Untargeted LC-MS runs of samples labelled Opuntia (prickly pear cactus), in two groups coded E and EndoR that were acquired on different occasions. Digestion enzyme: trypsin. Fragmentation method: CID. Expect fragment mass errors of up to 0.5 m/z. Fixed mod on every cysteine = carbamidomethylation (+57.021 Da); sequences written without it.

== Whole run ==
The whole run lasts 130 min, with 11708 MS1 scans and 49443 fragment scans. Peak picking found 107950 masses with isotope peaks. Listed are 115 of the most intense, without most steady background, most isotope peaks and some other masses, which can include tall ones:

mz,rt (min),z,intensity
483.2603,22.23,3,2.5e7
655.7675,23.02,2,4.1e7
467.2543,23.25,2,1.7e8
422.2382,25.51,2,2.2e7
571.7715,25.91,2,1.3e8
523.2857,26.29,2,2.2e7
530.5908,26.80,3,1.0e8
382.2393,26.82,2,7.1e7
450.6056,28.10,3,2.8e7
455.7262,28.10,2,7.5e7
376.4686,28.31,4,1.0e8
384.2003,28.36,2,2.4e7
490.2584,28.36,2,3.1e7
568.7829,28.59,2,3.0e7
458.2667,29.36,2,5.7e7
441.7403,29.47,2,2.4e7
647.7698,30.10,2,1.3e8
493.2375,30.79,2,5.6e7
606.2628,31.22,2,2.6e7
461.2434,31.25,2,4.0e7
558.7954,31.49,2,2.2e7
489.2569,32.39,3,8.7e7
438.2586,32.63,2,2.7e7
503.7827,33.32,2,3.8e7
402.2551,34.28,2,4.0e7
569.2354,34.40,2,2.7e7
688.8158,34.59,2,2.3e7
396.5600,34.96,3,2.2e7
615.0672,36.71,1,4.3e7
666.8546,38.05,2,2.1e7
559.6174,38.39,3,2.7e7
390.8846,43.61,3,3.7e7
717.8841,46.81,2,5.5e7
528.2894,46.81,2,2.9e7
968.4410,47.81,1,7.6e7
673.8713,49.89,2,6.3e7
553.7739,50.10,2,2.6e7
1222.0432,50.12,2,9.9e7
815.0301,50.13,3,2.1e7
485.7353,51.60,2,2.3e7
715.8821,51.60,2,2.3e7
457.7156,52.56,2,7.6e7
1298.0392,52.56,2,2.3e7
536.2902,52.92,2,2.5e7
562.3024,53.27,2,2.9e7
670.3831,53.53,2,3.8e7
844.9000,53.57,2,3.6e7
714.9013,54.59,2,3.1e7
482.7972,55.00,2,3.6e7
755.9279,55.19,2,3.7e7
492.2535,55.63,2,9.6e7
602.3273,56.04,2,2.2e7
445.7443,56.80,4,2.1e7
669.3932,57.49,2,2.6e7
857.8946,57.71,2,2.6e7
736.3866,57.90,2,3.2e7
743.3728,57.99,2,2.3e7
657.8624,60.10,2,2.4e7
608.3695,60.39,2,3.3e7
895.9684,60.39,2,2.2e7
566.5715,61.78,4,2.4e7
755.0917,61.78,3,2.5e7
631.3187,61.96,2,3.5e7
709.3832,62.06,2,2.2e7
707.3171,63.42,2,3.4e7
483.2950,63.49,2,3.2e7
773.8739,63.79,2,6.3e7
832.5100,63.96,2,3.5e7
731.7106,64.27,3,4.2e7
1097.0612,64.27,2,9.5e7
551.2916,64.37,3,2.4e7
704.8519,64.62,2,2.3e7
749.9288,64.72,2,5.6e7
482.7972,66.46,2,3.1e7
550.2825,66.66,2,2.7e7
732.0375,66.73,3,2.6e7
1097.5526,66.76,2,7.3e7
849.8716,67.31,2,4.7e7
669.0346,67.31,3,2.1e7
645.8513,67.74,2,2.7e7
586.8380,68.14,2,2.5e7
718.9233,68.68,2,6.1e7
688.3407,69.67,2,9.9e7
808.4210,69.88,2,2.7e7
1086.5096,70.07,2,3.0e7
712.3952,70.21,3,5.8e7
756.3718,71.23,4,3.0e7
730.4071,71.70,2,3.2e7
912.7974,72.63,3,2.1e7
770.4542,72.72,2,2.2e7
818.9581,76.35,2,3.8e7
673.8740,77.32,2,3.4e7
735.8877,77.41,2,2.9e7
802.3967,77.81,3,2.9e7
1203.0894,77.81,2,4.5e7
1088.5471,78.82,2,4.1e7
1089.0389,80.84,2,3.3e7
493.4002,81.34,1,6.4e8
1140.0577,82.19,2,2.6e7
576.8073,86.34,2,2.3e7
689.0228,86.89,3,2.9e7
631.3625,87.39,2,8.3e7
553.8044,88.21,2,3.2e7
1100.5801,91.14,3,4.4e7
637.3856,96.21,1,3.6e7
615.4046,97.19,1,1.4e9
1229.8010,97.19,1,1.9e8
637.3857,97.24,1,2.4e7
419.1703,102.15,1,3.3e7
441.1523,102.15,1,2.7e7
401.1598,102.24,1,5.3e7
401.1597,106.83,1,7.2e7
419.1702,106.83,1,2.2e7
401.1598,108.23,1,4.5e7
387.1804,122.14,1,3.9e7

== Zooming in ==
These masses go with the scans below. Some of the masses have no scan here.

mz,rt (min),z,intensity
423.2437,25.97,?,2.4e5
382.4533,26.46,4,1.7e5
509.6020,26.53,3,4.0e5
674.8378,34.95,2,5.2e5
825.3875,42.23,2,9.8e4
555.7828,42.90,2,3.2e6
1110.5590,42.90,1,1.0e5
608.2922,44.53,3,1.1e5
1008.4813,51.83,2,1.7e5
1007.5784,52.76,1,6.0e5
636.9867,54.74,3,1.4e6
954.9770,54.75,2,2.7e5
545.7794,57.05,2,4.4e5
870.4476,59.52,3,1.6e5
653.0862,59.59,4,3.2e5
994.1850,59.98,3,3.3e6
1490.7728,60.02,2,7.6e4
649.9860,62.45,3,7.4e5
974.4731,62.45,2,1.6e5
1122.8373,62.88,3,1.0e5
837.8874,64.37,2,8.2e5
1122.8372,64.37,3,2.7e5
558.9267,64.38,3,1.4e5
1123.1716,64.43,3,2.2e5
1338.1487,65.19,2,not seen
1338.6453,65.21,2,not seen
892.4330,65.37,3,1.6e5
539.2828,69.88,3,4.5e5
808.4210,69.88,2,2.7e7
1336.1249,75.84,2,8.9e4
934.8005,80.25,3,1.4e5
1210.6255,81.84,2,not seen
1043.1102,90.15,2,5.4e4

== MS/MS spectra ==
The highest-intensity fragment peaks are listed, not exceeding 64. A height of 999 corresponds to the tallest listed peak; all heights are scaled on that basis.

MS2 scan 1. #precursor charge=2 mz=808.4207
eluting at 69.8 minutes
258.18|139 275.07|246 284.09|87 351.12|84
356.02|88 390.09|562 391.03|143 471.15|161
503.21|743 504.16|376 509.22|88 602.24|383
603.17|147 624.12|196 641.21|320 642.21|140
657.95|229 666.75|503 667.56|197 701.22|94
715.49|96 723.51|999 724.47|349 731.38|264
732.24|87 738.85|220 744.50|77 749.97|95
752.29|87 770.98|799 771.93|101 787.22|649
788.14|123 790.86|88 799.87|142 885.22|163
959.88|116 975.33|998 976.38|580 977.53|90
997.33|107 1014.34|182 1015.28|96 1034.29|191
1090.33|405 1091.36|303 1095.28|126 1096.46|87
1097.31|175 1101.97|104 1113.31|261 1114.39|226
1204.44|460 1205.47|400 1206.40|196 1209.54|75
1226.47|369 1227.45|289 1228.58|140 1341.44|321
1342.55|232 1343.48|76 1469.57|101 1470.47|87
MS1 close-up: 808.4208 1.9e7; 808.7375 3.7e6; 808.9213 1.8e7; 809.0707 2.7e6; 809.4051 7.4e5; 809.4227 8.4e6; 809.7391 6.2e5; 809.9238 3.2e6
Proposed peptides:
1) GILQNDPFEVLDQK | confident, 99%
Ions assigned:
mz,ion
723.51,y12²⁺
975.33,y8
503.21,y4
976.38,y8 M+1
390.09,y3
666.75,y11²⁺
1204.44,y10
1090.33,y9
1205.47,y10 M+1
602.24,y5
1226.47,b11
1341.44,b12
641.21,b6
1091.36,y9 M+1
1227.45,b11 M+1
731.38,y6
1113.31,b10
275.07,y2
1342.55,b12 M+1
1114.39,b10 M+1
624.12,b6-NH3
1014.34,b9
885.22,b8
603.17,y5 M+1
391.03,y3 M+1
642.21,b6 M+1
1095.28,b10-H2O
997.33,b9-NH3
1469.57,b13
1015.28,b9 M+1
509.22,b5-NH3
732.24,y6 M+1
1470.47,b13 M+1
284.09,b3
1209.54,b11-NH3

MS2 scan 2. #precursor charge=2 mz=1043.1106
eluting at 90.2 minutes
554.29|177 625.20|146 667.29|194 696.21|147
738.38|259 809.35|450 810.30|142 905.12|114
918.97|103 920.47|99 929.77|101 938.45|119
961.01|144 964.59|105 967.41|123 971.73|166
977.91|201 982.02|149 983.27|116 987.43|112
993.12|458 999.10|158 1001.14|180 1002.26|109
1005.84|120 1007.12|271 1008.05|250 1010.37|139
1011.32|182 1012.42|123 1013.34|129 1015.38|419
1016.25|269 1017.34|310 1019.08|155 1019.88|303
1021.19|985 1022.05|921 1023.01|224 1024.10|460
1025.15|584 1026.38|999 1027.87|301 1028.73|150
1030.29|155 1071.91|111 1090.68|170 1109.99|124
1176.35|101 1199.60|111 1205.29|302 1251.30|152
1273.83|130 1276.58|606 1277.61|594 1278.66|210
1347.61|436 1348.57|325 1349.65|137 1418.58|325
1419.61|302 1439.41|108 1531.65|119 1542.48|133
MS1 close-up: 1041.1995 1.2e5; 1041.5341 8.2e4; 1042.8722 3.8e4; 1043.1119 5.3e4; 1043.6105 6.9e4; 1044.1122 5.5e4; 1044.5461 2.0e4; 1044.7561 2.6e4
Proposed peptides:
1) AAIAGGLIAAPVIGWSLYTLK | probable, 90%
Ions assigned:
mz,ion
1276.58,y11
1277.61,y11 M+1
809.35,b10
1347.61,y12
1348.57,y12 M+1
1418.58,y13
1419.61,y13 M+1
738.38,b9
667.29,b8
554.29,b7
810.30,b10 M+1
967.41,y8
1531.65,y14
987.43,b12-H2O

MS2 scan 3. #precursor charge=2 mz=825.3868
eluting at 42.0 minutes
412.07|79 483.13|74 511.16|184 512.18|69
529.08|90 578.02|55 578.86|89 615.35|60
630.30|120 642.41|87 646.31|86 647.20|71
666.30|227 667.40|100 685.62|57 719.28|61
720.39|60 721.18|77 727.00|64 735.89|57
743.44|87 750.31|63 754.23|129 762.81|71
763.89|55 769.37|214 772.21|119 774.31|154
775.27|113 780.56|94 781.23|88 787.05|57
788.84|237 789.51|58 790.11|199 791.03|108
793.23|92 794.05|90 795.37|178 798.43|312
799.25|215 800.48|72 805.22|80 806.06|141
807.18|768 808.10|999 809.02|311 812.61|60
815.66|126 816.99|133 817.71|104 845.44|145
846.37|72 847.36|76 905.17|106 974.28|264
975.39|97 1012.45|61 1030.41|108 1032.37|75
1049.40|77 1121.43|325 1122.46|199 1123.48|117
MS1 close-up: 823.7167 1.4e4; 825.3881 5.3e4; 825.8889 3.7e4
Proposed peptides:
1) EGDQVFEAQDEAAIK | probable, 90%
Ions assigned:
mz,ion
1121.43,y10
974.28,y9
1122.46,y10 M+1
511.16,b5-H2O
774.31,y7
845.44,y8
975.39,y9 M+1
529.08,b5
646.31,y6
805.22,b7
412.07,b4-H2O
846.37,y8 M+1

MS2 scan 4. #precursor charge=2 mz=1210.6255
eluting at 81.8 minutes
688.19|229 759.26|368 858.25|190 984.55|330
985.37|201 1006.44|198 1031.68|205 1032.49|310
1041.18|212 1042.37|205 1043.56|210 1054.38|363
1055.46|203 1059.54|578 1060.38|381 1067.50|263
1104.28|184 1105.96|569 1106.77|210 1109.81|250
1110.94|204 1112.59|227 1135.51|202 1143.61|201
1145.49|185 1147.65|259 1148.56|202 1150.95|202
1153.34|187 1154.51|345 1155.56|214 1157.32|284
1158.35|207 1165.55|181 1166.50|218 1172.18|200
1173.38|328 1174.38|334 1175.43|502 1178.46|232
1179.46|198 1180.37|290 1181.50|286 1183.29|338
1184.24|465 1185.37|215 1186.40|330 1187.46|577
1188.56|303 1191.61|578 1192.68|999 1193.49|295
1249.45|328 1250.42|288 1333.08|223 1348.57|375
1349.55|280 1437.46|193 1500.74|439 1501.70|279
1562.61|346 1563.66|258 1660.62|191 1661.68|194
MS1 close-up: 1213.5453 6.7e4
Proposed peptides:
1) [-17.0265]-QFVTNDAVTIVNELEIQHPAAK | probable, 90%
Ions assigned:
mz,ion
1348.57,y12
759.26,b7
1054.38,b10-H2O
1562.61,y14
1249.45,y11
1250.42,y11 M+1
1349.55,y12 M+1
1563.66,y14 M+1
688.19,b6
1135.51,y10
1006.44,y9
858.25,b8
1153.34,b11-H2O

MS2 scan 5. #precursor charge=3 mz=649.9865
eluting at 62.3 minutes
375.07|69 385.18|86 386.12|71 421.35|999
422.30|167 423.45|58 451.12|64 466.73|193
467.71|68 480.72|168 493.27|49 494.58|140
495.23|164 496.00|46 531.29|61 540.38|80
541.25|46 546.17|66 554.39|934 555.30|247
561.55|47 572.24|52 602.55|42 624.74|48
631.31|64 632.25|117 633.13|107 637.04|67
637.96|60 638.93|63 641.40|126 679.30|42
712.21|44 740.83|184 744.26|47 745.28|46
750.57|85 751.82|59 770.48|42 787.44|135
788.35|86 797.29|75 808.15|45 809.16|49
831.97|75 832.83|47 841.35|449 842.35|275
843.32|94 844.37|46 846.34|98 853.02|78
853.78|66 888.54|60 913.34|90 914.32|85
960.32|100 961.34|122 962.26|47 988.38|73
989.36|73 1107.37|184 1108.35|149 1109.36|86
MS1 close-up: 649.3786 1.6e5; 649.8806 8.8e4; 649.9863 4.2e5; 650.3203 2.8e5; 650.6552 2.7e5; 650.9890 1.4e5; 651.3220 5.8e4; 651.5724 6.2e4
Proposed peptides:
1) DGLHYNPYFPGGAIAMPK | confident, 99%
Ions assigned:
mz,ion
421.35,y9²⁺
554.39,b9²⁺
841.35,y9
842.35,y9 M+1
1107.37,b9
480.72,b8²⁺
495.23,y10²⁺
1108.35,b9 M+1
787.44,b15²⁺
960.32,b8
853.02,b16²⁺
797.29,b7
831.97,y15²⁺
988.38,y10
375.07,y3
631.31,b11²⁺
888.54,y16²⁺
751.82,b14²⁺
624.74,y12²⁺
744.26,y8

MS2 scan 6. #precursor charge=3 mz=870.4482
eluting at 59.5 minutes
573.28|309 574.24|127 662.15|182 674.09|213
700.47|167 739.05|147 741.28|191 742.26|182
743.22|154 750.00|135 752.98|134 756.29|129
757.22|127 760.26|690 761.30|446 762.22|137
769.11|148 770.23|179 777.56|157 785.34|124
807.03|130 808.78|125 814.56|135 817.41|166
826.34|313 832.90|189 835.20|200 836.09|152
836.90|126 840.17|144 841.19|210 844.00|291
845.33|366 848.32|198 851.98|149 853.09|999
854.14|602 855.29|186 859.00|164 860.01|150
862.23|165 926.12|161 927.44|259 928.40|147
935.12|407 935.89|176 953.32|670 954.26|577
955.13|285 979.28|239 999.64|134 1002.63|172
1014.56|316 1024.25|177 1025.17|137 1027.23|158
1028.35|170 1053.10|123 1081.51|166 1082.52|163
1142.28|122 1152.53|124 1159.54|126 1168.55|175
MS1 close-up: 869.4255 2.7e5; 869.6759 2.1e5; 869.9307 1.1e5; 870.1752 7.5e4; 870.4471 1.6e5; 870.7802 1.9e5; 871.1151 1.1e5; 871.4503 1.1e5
Proposed peptides:
1) RQFNTIPGLMEGLAKPDYATCVK | probable, 90%
Ions assigned:
mz,ion
760.26,b6
953.32,y8
935.12,b17²⁺
848.32,y15²⁺
741.28,y6
1081.51,y9
1152.53,y10

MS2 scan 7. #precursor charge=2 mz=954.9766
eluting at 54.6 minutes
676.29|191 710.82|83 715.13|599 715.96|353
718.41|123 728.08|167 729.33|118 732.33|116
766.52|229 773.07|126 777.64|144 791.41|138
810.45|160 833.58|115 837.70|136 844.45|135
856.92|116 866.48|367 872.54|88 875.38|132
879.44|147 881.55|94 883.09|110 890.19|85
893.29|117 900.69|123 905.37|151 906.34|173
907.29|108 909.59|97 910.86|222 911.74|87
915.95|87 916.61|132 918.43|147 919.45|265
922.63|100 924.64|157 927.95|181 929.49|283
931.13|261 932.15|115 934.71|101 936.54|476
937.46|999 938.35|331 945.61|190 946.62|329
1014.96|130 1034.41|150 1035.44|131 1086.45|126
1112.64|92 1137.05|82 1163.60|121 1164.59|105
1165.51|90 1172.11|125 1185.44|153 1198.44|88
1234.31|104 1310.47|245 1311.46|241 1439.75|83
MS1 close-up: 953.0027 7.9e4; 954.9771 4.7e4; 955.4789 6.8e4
Proposed peptides:
1) ENINKFEENDFQILR | confident, 99%
Ions assigned:
mz,ion
1310.47,y10
1311.46,y10 M+1
676.29,y5
905.37,y7
1034.41,y8
791.41,y6
875.38,b7
1163.60,y9
729.33,b6-NH3
833.58,y13²⁺
1164.59,y9 M+1

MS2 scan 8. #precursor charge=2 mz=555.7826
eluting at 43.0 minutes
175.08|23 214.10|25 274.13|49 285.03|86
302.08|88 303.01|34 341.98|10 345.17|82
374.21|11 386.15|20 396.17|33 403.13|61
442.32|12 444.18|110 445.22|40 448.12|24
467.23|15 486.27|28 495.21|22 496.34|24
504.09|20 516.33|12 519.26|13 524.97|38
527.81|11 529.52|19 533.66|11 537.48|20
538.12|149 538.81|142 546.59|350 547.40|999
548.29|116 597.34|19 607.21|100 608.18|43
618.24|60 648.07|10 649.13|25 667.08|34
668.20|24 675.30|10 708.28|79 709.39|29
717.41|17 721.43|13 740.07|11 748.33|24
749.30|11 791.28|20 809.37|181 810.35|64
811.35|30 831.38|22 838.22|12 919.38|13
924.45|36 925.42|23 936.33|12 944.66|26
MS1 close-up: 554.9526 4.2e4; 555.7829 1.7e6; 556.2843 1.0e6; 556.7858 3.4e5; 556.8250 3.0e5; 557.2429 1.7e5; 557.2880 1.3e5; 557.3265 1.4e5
Proposed peptides:
1) WDTTYVAVR | confident, 99%
Ions assigned:
mz,ion
546.59,parent-H2O²⁺
809.37,y7
444.18,y4
607.21,y5
302.08,b2
285.03,b2-NH3
345.17,y3
708.28,y6
810.35,y7 M+1
403.13,b3
608.18,y5 M+1
445.22,y4 M+1
924.45,y8
667.08,b5
709.39,y6 M+1
486.27,b4-H2O
649.13,b5-H2O
748.33,b6-H2O
925.42,y8 M+1
175.08,y1
936.33,b8
749.30,b6-H2O M+1

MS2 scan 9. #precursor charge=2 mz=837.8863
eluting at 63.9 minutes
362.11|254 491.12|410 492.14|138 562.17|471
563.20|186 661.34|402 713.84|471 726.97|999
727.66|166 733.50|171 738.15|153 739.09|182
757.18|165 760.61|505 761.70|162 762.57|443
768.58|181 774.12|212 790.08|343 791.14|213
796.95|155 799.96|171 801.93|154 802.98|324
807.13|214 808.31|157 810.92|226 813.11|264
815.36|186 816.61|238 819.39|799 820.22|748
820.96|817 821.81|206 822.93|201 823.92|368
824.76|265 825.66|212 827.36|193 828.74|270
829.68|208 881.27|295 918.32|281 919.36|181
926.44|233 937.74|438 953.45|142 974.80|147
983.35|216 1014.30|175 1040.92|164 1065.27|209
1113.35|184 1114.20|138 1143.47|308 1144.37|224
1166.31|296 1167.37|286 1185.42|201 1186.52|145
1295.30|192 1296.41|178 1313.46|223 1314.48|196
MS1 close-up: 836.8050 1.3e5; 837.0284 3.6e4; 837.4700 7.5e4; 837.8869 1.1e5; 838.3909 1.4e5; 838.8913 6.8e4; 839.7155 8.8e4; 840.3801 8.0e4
Proposed peptides:
1) TFMETFQEVAESQK | confident, 99%
Ions assigned:
mz,ion
713.84,y12²⁺
562.17,y5
491.12,y4
661.34,y6
1166.31,y10 or b10-H2O
918.32,y8
828.74,parent-H2O²⁺
362.11,y3
1313.46,b11
1065.27,y9
1314.48,b11 M+1
563.20,y5 M+1
1113.35,b9
919.36,y8 M+1
1014.30,b8
757.18,b6
492.14,y4 M+1
1114.20,b9 M+1

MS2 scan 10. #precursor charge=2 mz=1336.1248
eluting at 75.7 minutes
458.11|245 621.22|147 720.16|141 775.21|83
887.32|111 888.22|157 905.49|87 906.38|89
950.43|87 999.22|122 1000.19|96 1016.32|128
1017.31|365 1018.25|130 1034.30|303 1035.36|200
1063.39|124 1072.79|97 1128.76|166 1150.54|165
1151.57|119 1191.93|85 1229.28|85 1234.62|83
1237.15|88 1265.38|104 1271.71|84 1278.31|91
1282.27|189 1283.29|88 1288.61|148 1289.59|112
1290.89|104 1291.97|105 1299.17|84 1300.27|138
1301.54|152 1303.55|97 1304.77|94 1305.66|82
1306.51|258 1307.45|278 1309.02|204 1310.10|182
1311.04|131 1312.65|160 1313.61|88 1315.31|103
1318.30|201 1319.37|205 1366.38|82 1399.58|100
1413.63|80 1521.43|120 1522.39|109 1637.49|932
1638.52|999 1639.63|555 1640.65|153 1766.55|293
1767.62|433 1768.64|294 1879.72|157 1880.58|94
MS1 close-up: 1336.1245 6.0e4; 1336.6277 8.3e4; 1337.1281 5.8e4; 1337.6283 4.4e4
Proposed peptides:
1) GDQTNFEIEPSFGVEASELYPDVK | probable, 90%
Ions assigned:
mz,ion
1638.52,y15 M+1
1637.49,y15
1017.31,b9-NH3
1034.30,b9
1766.55,y16
1307.45,y23²⁺
1306.51,y12
458.11,y4
1035.36,b9 M+1
1150.54,y10
888.22,b8-NH3
1879.72,y17
621.22,y5
1018.25,b9-NH3 M+1
1016.32,b9-H2O
1521.43,b14
1151.57,y10 M+1
887.32,b8-H2O
1522.39,b14 M+1
1880.58,y17 M+1
950.43,y8
905.49,b8
775.21,b7-NH3

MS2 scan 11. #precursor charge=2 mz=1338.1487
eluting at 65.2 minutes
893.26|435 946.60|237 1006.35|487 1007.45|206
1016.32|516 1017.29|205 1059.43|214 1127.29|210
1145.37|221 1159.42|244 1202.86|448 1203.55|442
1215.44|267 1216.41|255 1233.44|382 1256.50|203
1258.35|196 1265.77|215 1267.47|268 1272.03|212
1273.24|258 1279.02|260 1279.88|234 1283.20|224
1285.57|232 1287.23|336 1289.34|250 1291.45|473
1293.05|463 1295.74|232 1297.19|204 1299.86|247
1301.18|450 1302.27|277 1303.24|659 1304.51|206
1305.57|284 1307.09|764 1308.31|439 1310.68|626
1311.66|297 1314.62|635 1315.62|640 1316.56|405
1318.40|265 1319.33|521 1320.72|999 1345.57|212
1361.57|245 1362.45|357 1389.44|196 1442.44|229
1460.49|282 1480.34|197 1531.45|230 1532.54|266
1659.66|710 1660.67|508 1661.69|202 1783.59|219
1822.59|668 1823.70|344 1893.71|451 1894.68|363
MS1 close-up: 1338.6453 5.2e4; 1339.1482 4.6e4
Proposed peptides:
1) GVNPDEAVAYGAAVQGGILSGEGGEETK | probable, 90%
Ions assigned:
mz,ion
1659.66,y18
1822.59,y19
1315.62,b14 M+1
1314.62,b14
1016.32,b10
1660.67,y18 M+1
1006.35,y10
1893.71,y20
1202.86,y25²⁺
893.26,y9
1233.44,y13
1894.68,y20 M+1
1823.70,y19 M+1
1460.49,y15
1215.44,b13
1361.57,y14
1159.42,y12-NH3
1127.29,b12-NH3
1007.45,y10 M+1
1017.29,b10 M+1

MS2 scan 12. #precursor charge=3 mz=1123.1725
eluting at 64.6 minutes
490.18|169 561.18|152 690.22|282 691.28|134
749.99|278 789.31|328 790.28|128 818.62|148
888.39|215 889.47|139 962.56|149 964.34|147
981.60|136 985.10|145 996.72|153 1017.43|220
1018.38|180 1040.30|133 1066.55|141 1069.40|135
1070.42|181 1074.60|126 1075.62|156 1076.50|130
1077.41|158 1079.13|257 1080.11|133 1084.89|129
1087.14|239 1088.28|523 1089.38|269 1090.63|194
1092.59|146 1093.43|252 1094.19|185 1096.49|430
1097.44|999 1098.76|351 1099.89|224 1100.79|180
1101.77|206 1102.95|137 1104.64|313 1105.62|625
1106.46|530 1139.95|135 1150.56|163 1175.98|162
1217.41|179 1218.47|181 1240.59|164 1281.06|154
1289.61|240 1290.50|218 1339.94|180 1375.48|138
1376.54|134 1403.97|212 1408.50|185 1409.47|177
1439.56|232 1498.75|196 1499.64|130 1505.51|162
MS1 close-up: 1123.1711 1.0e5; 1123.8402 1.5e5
Proposed peptides:
1) LN[+0.9840]GENAQKDDSSESDATVESAEAEVVEASEVR picked at isotope +1 | likely, 75%
2) LNGEN[+0.9840]AQKDDSSESDATVESAEAEVVEASEVR picked at isotope +1 | unlikely, 10%
Ions assigned under the best match:
mz,ion
1097.44,y21²⁺
1088.28,y10
789.31,y7
690.22,y6
1089.38,y10 M+1
1289.61,b25²⁺
1439.56,b28²⁺
1017.43,y9
888.39,y8
1070.42,y10-H2O
1018.38,y9 M+1
1217.41,y11
490.18,y4
1075.62,b21²⁺
561.18,y5
1066.55,b21-H2O²⁺
889.47,y8 M+1
1139.95,b22²⁺
1069.40,b10-NH3
691.28,y6 M+1
790.28,y7 M+1

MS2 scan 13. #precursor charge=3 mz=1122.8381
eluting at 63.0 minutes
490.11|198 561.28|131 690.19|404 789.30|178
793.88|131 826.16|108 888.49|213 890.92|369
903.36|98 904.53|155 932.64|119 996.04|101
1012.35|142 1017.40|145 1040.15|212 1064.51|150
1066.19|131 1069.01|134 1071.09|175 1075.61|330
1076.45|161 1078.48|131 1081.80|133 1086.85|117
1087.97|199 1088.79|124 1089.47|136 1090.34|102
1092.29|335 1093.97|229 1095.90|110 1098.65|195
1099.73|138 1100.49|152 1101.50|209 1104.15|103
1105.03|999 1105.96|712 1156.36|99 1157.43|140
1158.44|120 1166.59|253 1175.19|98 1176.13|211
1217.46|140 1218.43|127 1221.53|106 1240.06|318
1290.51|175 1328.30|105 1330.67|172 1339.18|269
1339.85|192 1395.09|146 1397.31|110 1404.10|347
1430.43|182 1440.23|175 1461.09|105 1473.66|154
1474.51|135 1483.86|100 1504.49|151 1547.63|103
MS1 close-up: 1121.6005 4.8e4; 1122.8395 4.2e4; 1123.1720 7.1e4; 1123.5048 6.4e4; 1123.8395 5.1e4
Proposed peptides:
1) LN[+0.9840]GENAQKDDSSESDATVESAEAEVVEASEVR | likely, 70%
2) LNGEN[+0.9840]AQKDDSSESDATVESAEAEVVEASEVR | unlikely, 10%
3) LNGENAQ[+0.9840]KDDSSESDATVESAEAEVVEASEVR | unlikely, 5%
The fragments leave the site open.
Ions assigned under the best match:
mz,ion
690.19,y6
1404.10,b27²⁺
1075.61,b21²⁺
1240.06,b24²⁺
1339.18,b26²⁺
1166.59,b23-H2O²⁺
888.49,y8 or y17²⁺
1040.15,b20²⁺
490.11,y4
789.30,y7
1473.66,b29-H2O²⁺
1504.49,y14
1017.40,y9
1217.46,y11
561.28,y5
1218.43,y11 M+1
1156.36,b11-NH3

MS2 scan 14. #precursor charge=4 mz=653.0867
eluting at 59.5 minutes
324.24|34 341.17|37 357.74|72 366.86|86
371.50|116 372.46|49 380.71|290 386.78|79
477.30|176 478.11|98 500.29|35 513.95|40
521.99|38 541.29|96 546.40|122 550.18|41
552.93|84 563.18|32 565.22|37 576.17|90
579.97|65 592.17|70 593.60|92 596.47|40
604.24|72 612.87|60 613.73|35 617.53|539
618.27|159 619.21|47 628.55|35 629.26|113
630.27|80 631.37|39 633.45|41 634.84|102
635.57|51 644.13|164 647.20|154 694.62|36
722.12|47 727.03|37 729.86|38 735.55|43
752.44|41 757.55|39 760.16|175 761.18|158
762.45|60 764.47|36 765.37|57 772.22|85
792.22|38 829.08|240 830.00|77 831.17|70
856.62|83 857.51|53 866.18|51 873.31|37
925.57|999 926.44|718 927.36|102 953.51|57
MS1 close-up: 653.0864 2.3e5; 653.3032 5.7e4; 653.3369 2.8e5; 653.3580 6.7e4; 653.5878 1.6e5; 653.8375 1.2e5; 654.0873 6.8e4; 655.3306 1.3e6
Proposed peptides:
1) RQFNTIPGLMEGLAKPDYATCVK | confident, 99%
Ions assigned:
mz,ion
925.57,y17²⁺
617.53,y17³⁺
380.71,b6²⁺
829.08,b15²⁺
477.30,y8²⁺
644.13,b11²⁺
647.20,b5
546.40,b4
629.26,b5-H2O
541.29,y9²⁺
856.62,y7
953.51,y8
633.45,y11²⁺

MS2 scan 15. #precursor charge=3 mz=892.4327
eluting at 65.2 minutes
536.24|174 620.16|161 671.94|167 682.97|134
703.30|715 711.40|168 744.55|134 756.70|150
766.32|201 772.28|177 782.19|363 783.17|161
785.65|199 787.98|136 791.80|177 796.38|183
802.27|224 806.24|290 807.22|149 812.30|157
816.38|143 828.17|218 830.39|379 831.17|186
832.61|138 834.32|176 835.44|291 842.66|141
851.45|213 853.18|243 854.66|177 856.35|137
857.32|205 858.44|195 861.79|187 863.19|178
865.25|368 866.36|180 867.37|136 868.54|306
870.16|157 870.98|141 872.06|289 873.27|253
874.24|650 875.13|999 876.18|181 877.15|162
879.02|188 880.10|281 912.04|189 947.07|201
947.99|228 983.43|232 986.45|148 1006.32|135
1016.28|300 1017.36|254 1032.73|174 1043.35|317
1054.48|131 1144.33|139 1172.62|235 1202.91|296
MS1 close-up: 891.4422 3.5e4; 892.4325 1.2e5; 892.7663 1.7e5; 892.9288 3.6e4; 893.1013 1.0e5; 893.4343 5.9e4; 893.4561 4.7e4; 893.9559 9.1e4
Same neutral mass as scan 11, at another charge and at about the same time. Shared peaks include that scan's b10, y10 and y25²⁺.
Proposed peptides:
1) GVNPDEAVAYGAAVQGGILSGEGGEETK | probable, 90%
Ions assigned:
mz,ion
830.39,y18²⁺
782.19,b8
1016.28,b10
1202.91,y25²⁺
835.44,b18²⁺
806.24,y8
853.18,b9
766.32,y16²⁺
912.04,y19²⁺
620.16,y6
783.17,b8 M+1
807.22,y8 M+1
1144.33,b12
1006.32,y10

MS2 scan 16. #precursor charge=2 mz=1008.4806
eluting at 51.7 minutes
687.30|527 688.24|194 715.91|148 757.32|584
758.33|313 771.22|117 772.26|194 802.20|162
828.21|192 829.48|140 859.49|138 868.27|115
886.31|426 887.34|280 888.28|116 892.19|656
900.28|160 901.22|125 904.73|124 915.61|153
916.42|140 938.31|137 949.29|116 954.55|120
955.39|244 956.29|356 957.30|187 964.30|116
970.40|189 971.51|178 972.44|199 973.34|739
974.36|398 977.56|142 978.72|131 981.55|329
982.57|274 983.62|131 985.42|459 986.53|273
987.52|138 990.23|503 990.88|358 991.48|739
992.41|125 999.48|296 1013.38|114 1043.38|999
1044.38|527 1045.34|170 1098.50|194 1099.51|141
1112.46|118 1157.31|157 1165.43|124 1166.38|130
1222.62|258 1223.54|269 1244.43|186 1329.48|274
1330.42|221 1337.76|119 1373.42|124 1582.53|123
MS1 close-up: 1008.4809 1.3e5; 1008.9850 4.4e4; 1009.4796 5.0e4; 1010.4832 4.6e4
Proposed peptides:
1) Q[+0.9840]GPGTFEAEIVEPAEAGGQK | likely, 80%
Ions assigned:
mz,ion
757.32,y8
985.42,y10
886.31,y9
758.33,y8 M+1
999.48,parent-H2O²⁺
887.34,y9 M+1
986.53,y10 M+1
1098.50,y11
772.26,b8-NH3
900.28,b9-H2O
915.61,y18²⁺
1099.51,y11 M+1
1112.46,b11-H2O
771.22,b8-H2O
868.27,y9-H2O
1013.38,b10-H2O

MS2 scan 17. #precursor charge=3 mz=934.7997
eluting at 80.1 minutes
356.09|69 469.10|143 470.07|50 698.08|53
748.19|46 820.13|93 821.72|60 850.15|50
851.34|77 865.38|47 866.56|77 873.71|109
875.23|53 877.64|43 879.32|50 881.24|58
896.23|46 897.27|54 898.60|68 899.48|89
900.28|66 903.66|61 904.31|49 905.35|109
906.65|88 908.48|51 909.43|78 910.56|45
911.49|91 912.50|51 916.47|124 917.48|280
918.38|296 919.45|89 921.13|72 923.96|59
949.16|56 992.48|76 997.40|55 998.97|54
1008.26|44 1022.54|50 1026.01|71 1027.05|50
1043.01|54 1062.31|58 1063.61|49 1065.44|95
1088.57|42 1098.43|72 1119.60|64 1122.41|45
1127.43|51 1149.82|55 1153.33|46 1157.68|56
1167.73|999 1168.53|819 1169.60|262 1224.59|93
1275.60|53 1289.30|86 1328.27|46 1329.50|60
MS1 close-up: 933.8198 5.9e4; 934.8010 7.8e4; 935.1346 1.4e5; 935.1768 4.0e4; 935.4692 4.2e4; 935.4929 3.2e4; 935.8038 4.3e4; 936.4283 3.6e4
Proposed peptides:
1) PEEIPWGQAGAEIVVESTGVFTDKDK | probable, 85%
Ions assigned:
mz,ion
1167.73,y22²⁺
469.10,b4
1065.44,b10
1224.59,y23²⁺
909.43,y8
992.48,y9-H2O
356.09,b3
997.40,y19²⁺
470.07,b4 M+1
910.56,y8 M+1

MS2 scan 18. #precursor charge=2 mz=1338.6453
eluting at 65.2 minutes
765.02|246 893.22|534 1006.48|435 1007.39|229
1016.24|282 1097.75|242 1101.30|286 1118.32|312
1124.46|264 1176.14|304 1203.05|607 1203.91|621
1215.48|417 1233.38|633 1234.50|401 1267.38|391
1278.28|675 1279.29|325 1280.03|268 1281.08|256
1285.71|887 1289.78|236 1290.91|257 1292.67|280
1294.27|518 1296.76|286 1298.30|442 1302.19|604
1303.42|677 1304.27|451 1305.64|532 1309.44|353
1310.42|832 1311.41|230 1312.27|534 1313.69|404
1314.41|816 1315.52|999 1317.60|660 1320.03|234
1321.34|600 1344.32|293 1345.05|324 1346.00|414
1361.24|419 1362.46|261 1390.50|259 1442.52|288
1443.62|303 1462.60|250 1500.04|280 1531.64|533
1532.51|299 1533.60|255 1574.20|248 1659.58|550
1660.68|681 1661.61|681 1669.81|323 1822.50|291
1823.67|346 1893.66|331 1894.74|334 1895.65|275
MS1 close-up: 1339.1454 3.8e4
Proposed peptides:
1) GVNPDEAVAYGAAVQGGILSGEGGEETK picked at isotope +1 | probable, 90%
Ions assigned:
mz,ion
1314.41,b14
1660.68,y18 M+1
1233.38,y13
1203.05,y25²⁺
1659.58,y18
893.22,y9
1531.64,y16
1006.48,y10
1361.24,y14
1215.48,b13
1234.50,y13 M+1
1309.44,y27²⁺
1823.67,y19 M+1
1894.74,y20 M+1
1893.66,y20
1669.81,b18
1532.51,y16 M+1
1344.32,y14-NH3
1822.50,y19
1442.52,b15
1101.30,y11-H2O
1016.24,b10
765.02,b8-NH3
1007.39,y10 M+1

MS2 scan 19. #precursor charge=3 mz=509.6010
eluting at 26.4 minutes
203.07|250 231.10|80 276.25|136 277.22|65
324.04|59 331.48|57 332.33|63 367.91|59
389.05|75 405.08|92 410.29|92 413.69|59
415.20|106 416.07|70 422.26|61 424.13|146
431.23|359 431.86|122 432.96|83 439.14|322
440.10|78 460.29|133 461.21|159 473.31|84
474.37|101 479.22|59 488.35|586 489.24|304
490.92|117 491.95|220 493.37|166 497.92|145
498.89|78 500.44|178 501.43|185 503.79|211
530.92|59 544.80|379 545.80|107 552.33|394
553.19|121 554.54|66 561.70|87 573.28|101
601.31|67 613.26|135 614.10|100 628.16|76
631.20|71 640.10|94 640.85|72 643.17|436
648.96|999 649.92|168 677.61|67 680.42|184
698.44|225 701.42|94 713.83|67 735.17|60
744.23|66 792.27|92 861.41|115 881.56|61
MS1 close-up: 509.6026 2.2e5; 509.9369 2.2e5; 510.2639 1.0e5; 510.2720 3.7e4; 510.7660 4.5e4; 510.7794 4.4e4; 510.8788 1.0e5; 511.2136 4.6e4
Proposed peptides:
1) MVAHHASLQIYTR | confident, 99%
Ions assigned:
mz,ion
648.96,y11²⁺
488.35,b9²⁺
552.33,y4
544.80,y9²⁺ or b10²⁺
439.14,y3 or b4
203.07,a2
698.44,y12²⁺
503.79,parent-H2O³⁺
680.42,y5
424.13,b8²⁺
276.25,y2
613.26,y10²⁺
553.19,y4 M+1
415.20,b8-H2O²⁺
231.10,b2
367.91,b7²⁺

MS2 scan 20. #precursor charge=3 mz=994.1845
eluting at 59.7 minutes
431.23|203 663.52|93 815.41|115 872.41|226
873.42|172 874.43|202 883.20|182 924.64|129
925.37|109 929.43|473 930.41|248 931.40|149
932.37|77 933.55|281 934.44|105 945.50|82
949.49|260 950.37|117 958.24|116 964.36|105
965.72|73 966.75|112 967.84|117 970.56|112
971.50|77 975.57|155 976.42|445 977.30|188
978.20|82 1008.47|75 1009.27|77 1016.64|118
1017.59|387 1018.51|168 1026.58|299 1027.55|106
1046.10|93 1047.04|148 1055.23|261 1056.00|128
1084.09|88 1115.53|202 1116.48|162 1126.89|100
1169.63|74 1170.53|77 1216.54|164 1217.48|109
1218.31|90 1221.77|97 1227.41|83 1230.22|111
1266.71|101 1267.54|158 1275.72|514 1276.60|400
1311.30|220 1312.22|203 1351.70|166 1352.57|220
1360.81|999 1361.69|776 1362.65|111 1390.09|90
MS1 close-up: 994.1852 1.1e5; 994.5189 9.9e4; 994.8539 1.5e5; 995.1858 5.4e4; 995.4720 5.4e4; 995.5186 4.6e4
Proposed peptides:
1) THVLAPSATAPGATTSTSLTWGGGDLVAVGGK | probable, 90%
Ions assigned:
mz,ion
1360.81,b29²⁺
1275.72,b27²⁺ or b14
929.43,y11
1017.59,b21-H2O²⁺
1026.58,b21²⁺
933.55,b20²⁺
1055.23,b22²⁺
949.49,b10
930.41,y11 M+1
872.41,y10
1311.30,b28²⁺
431.23,y5
1115.53,y12
883.20,b19²⁺
1351.70,b29-H2O²⁺
1216.54,y13
1116.48,y12 M+1
924.64,b20-H2O²⁺
1016.64,y22²⁺
950.37,b10 M+1
967.84,y21²⁺
815.41,y9
1230.22,y27²⁺
1217.48,y13 M+1
1266.71,b27-H2O²⁺
1046.10,b22-H2O²⁺
1008.47,y22-NH3²⁺
1169.63,b25²⁺

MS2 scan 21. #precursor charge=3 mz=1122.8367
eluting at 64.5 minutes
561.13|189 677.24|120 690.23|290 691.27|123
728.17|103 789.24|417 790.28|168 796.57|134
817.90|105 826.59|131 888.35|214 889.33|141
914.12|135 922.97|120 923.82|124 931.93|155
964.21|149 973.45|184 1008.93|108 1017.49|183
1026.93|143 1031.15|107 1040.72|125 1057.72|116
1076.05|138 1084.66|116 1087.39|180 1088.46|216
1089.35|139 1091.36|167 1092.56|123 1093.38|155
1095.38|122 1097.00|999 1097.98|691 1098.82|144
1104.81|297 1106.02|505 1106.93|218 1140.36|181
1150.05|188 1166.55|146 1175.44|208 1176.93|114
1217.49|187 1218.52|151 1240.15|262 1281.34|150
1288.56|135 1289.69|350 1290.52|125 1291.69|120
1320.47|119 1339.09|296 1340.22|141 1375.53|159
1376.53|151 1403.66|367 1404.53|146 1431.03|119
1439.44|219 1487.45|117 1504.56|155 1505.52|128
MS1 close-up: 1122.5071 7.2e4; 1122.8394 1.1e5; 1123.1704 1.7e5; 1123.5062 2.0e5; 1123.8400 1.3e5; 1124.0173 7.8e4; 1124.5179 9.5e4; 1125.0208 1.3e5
Proposed peptides:
1) LN[+0.9840]GENAQKDDSSESDATVESAEAEVVEASEVR | possible, 60%
2) LNGEN[+0.9840]AQKDDSSESDATVESAEAEVVEASEVR | unlikely, 10%
The fragments leave the site open.
Ions assigned under the best match:
mz,ion
789.24,y7
1403.66,b27²⁺
1289.69,b25²⁺
1339.09,b26²⁺
690.23,y6
1240.15,b24²⁺
1088.46,y10
888.35,y8
1175.44,b23²⁺
561.13,y5
1217.49,y11
1017.49,y9
790.28,y7 M+1
1375.53,y13
931.93,b18²⁺
1504.56,y14
1218.52,y11 M+1
1376.53,y13 M+1
1166.55,b23-H2O²⁺
889.33,y8 M+1
1089.35,y10 M+1
1288.56,y12
1505.52,y14 M+1
691.27,y6 M+1
922.97,b18-H2O²⁺ or y26³⁺
1320.47,y25²⁺
728.17,b7

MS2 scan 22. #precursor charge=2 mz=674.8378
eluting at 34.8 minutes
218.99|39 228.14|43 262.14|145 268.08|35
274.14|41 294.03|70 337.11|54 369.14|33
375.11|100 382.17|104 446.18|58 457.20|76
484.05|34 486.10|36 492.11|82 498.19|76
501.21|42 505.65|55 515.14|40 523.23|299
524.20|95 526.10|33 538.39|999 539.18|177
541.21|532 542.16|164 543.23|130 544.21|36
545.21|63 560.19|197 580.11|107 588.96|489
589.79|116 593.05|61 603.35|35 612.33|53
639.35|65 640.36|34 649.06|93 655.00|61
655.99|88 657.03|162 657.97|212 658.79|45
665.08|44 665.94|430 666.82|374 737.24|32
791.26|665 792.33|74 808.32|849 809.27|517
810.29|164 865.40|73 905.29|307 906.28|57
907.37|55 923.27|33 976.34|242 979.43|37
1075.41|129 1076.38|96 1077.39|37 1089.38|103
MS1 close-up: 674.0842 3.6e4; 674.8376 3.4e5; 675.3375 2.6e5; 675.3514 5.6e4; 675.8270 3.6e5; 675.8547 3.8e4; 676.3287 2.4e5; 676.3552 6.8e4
Proposed peptides:
1) TATPAVPVGGCYR | confident, 99%
Ions assigned:
mz,ion
538.39,y10²⁺
808.32,y7
541.21,b6
809.27,y7 M+1
588.96,y11²⁺
665.94,parent-H2O²⁺
523.23,b6-H2O
542.16,b6 M+1
1075.41,y10
1076.38,y10 M+1
524.20,b6-H2O M+1
498.19,y3
612.33,y5
274.14,b3
737.24,b8

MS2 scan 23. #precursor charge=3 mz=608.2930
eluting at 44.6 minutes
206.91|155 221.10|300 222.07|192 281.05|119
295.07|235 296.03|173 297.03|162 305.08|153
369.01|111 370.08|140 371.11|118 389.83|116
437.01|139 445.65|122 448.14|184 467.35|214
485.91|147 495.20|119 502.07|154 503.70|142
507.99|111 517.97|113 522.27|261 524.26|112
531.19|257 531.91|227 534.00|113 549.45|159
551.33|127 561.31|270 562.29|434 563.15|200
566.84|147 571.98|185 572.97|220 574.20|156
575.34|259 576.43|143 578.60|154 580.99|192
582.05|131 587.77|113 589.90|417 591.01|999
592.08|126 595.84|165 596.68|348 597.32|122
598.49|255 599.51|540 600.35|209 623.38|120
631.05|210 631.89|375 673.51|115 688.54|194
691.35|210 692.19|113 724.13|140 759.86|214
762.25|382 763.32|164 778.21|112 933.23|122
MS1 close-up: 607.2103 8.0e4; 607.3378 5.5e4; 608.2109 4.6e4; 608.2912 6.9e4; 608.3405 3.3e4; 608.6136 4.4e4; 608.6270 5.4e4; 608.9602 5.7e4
Proposed peptides:
1) KFADNEDLQAEWASAK | confident, 99%
Ions assigned:
mz,ion
562.29,y5
762.25,y7
531.19,b9²⁺
467.35,b8²⁺
759.86,b13²⁺
691.35,y6
563.15,y5 M+1
763.32,y7 M+1
305.08,y3
566.84,b10²⁺
445.65,y8²⁺
692.19,y6 M+1

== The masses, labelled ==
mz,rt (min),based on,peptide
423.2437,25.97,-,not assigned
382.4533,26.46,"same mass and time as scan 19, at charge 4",MVAHHASLQIYTR
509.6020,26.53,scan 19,MVAHHASLQIYTR
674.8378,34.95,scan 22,TATPAVPVGGCYR
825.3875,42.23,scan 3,EGDQVFEAQDEAAIK
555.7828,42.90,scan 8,WDTTYVAVR
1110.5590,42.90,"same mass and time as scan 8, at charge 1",WDTTYVAVR
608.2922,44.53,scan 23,KFADNEDLQAEWASAK
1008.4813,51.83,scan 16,Q[+0.9840]GPGTFEAEIVEPAEAGGQK (uncertain)
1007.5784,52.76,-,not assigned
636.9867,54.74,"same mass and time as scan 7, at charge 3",ENINKFEENDFQILR
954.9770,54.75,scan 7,ENINKFEENDFQILR
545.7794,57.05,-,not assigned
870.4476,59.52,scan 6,RQFNTIPGLMEGLAKPDYATCVK
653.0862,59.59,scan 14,RQFNTIPGLMEGLAKPDYATCVK
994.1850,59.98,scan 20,THVLAPSATAPGATTSTSLTWGGGDLVAVGGK
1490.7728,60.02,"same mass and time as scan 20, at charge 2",THVLAPSATAPGATTSTSLTWGGGDLVAVGGK
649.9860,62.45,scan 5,DGLHYNPYFPGGAIAMPK
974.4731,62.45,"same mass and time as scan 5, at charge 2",DGLHYNPYFPGGAIAMPK
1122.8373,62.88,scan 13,LN[+0.9840]GENAQKDDSSESDATVESAEAEVVEASEVR (site uncertain)
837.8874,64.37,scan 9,TFMETFQEVAESQK
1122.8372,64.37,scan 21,LN[+0.9840]GENAQKDDSSESDATVESAEAEVVEASEVR (uncertain)
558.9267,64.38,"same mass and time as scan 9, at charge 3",TFMETFQEVAESQK
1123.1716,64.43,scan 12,LN[+0.9840]GENAQKDDSSESDATVESAEAEVVEASEVR picked at isotope +1 (uncertain)
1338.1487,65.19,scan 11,GVNPDEAVAYGAAVQGGILSGEGGEETK
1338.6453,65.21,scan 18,GVNPDEAVAYGAAVQGGILSGEGGEETK picked at isotope +1
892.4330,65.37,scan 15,GVNPDEAVAYGAAVQGGILSGEGGEETK
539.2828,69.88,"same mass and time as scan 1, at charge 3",GILQNDPFEVLDQK
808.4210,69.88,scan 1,GILQNDPFEVLDQK
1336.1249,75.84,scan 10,GDQTNFEIEPSFGVEASELYPDVK
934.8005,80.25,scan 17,PEEIPWGQAGAEIVVESTGVFTDKDK
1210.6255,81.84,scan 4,[-17.0265]-QFVTNDAVTIVNELEIQHPAAK
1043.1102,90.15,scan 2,AAIAGGLIAAPVIGWSLYTLK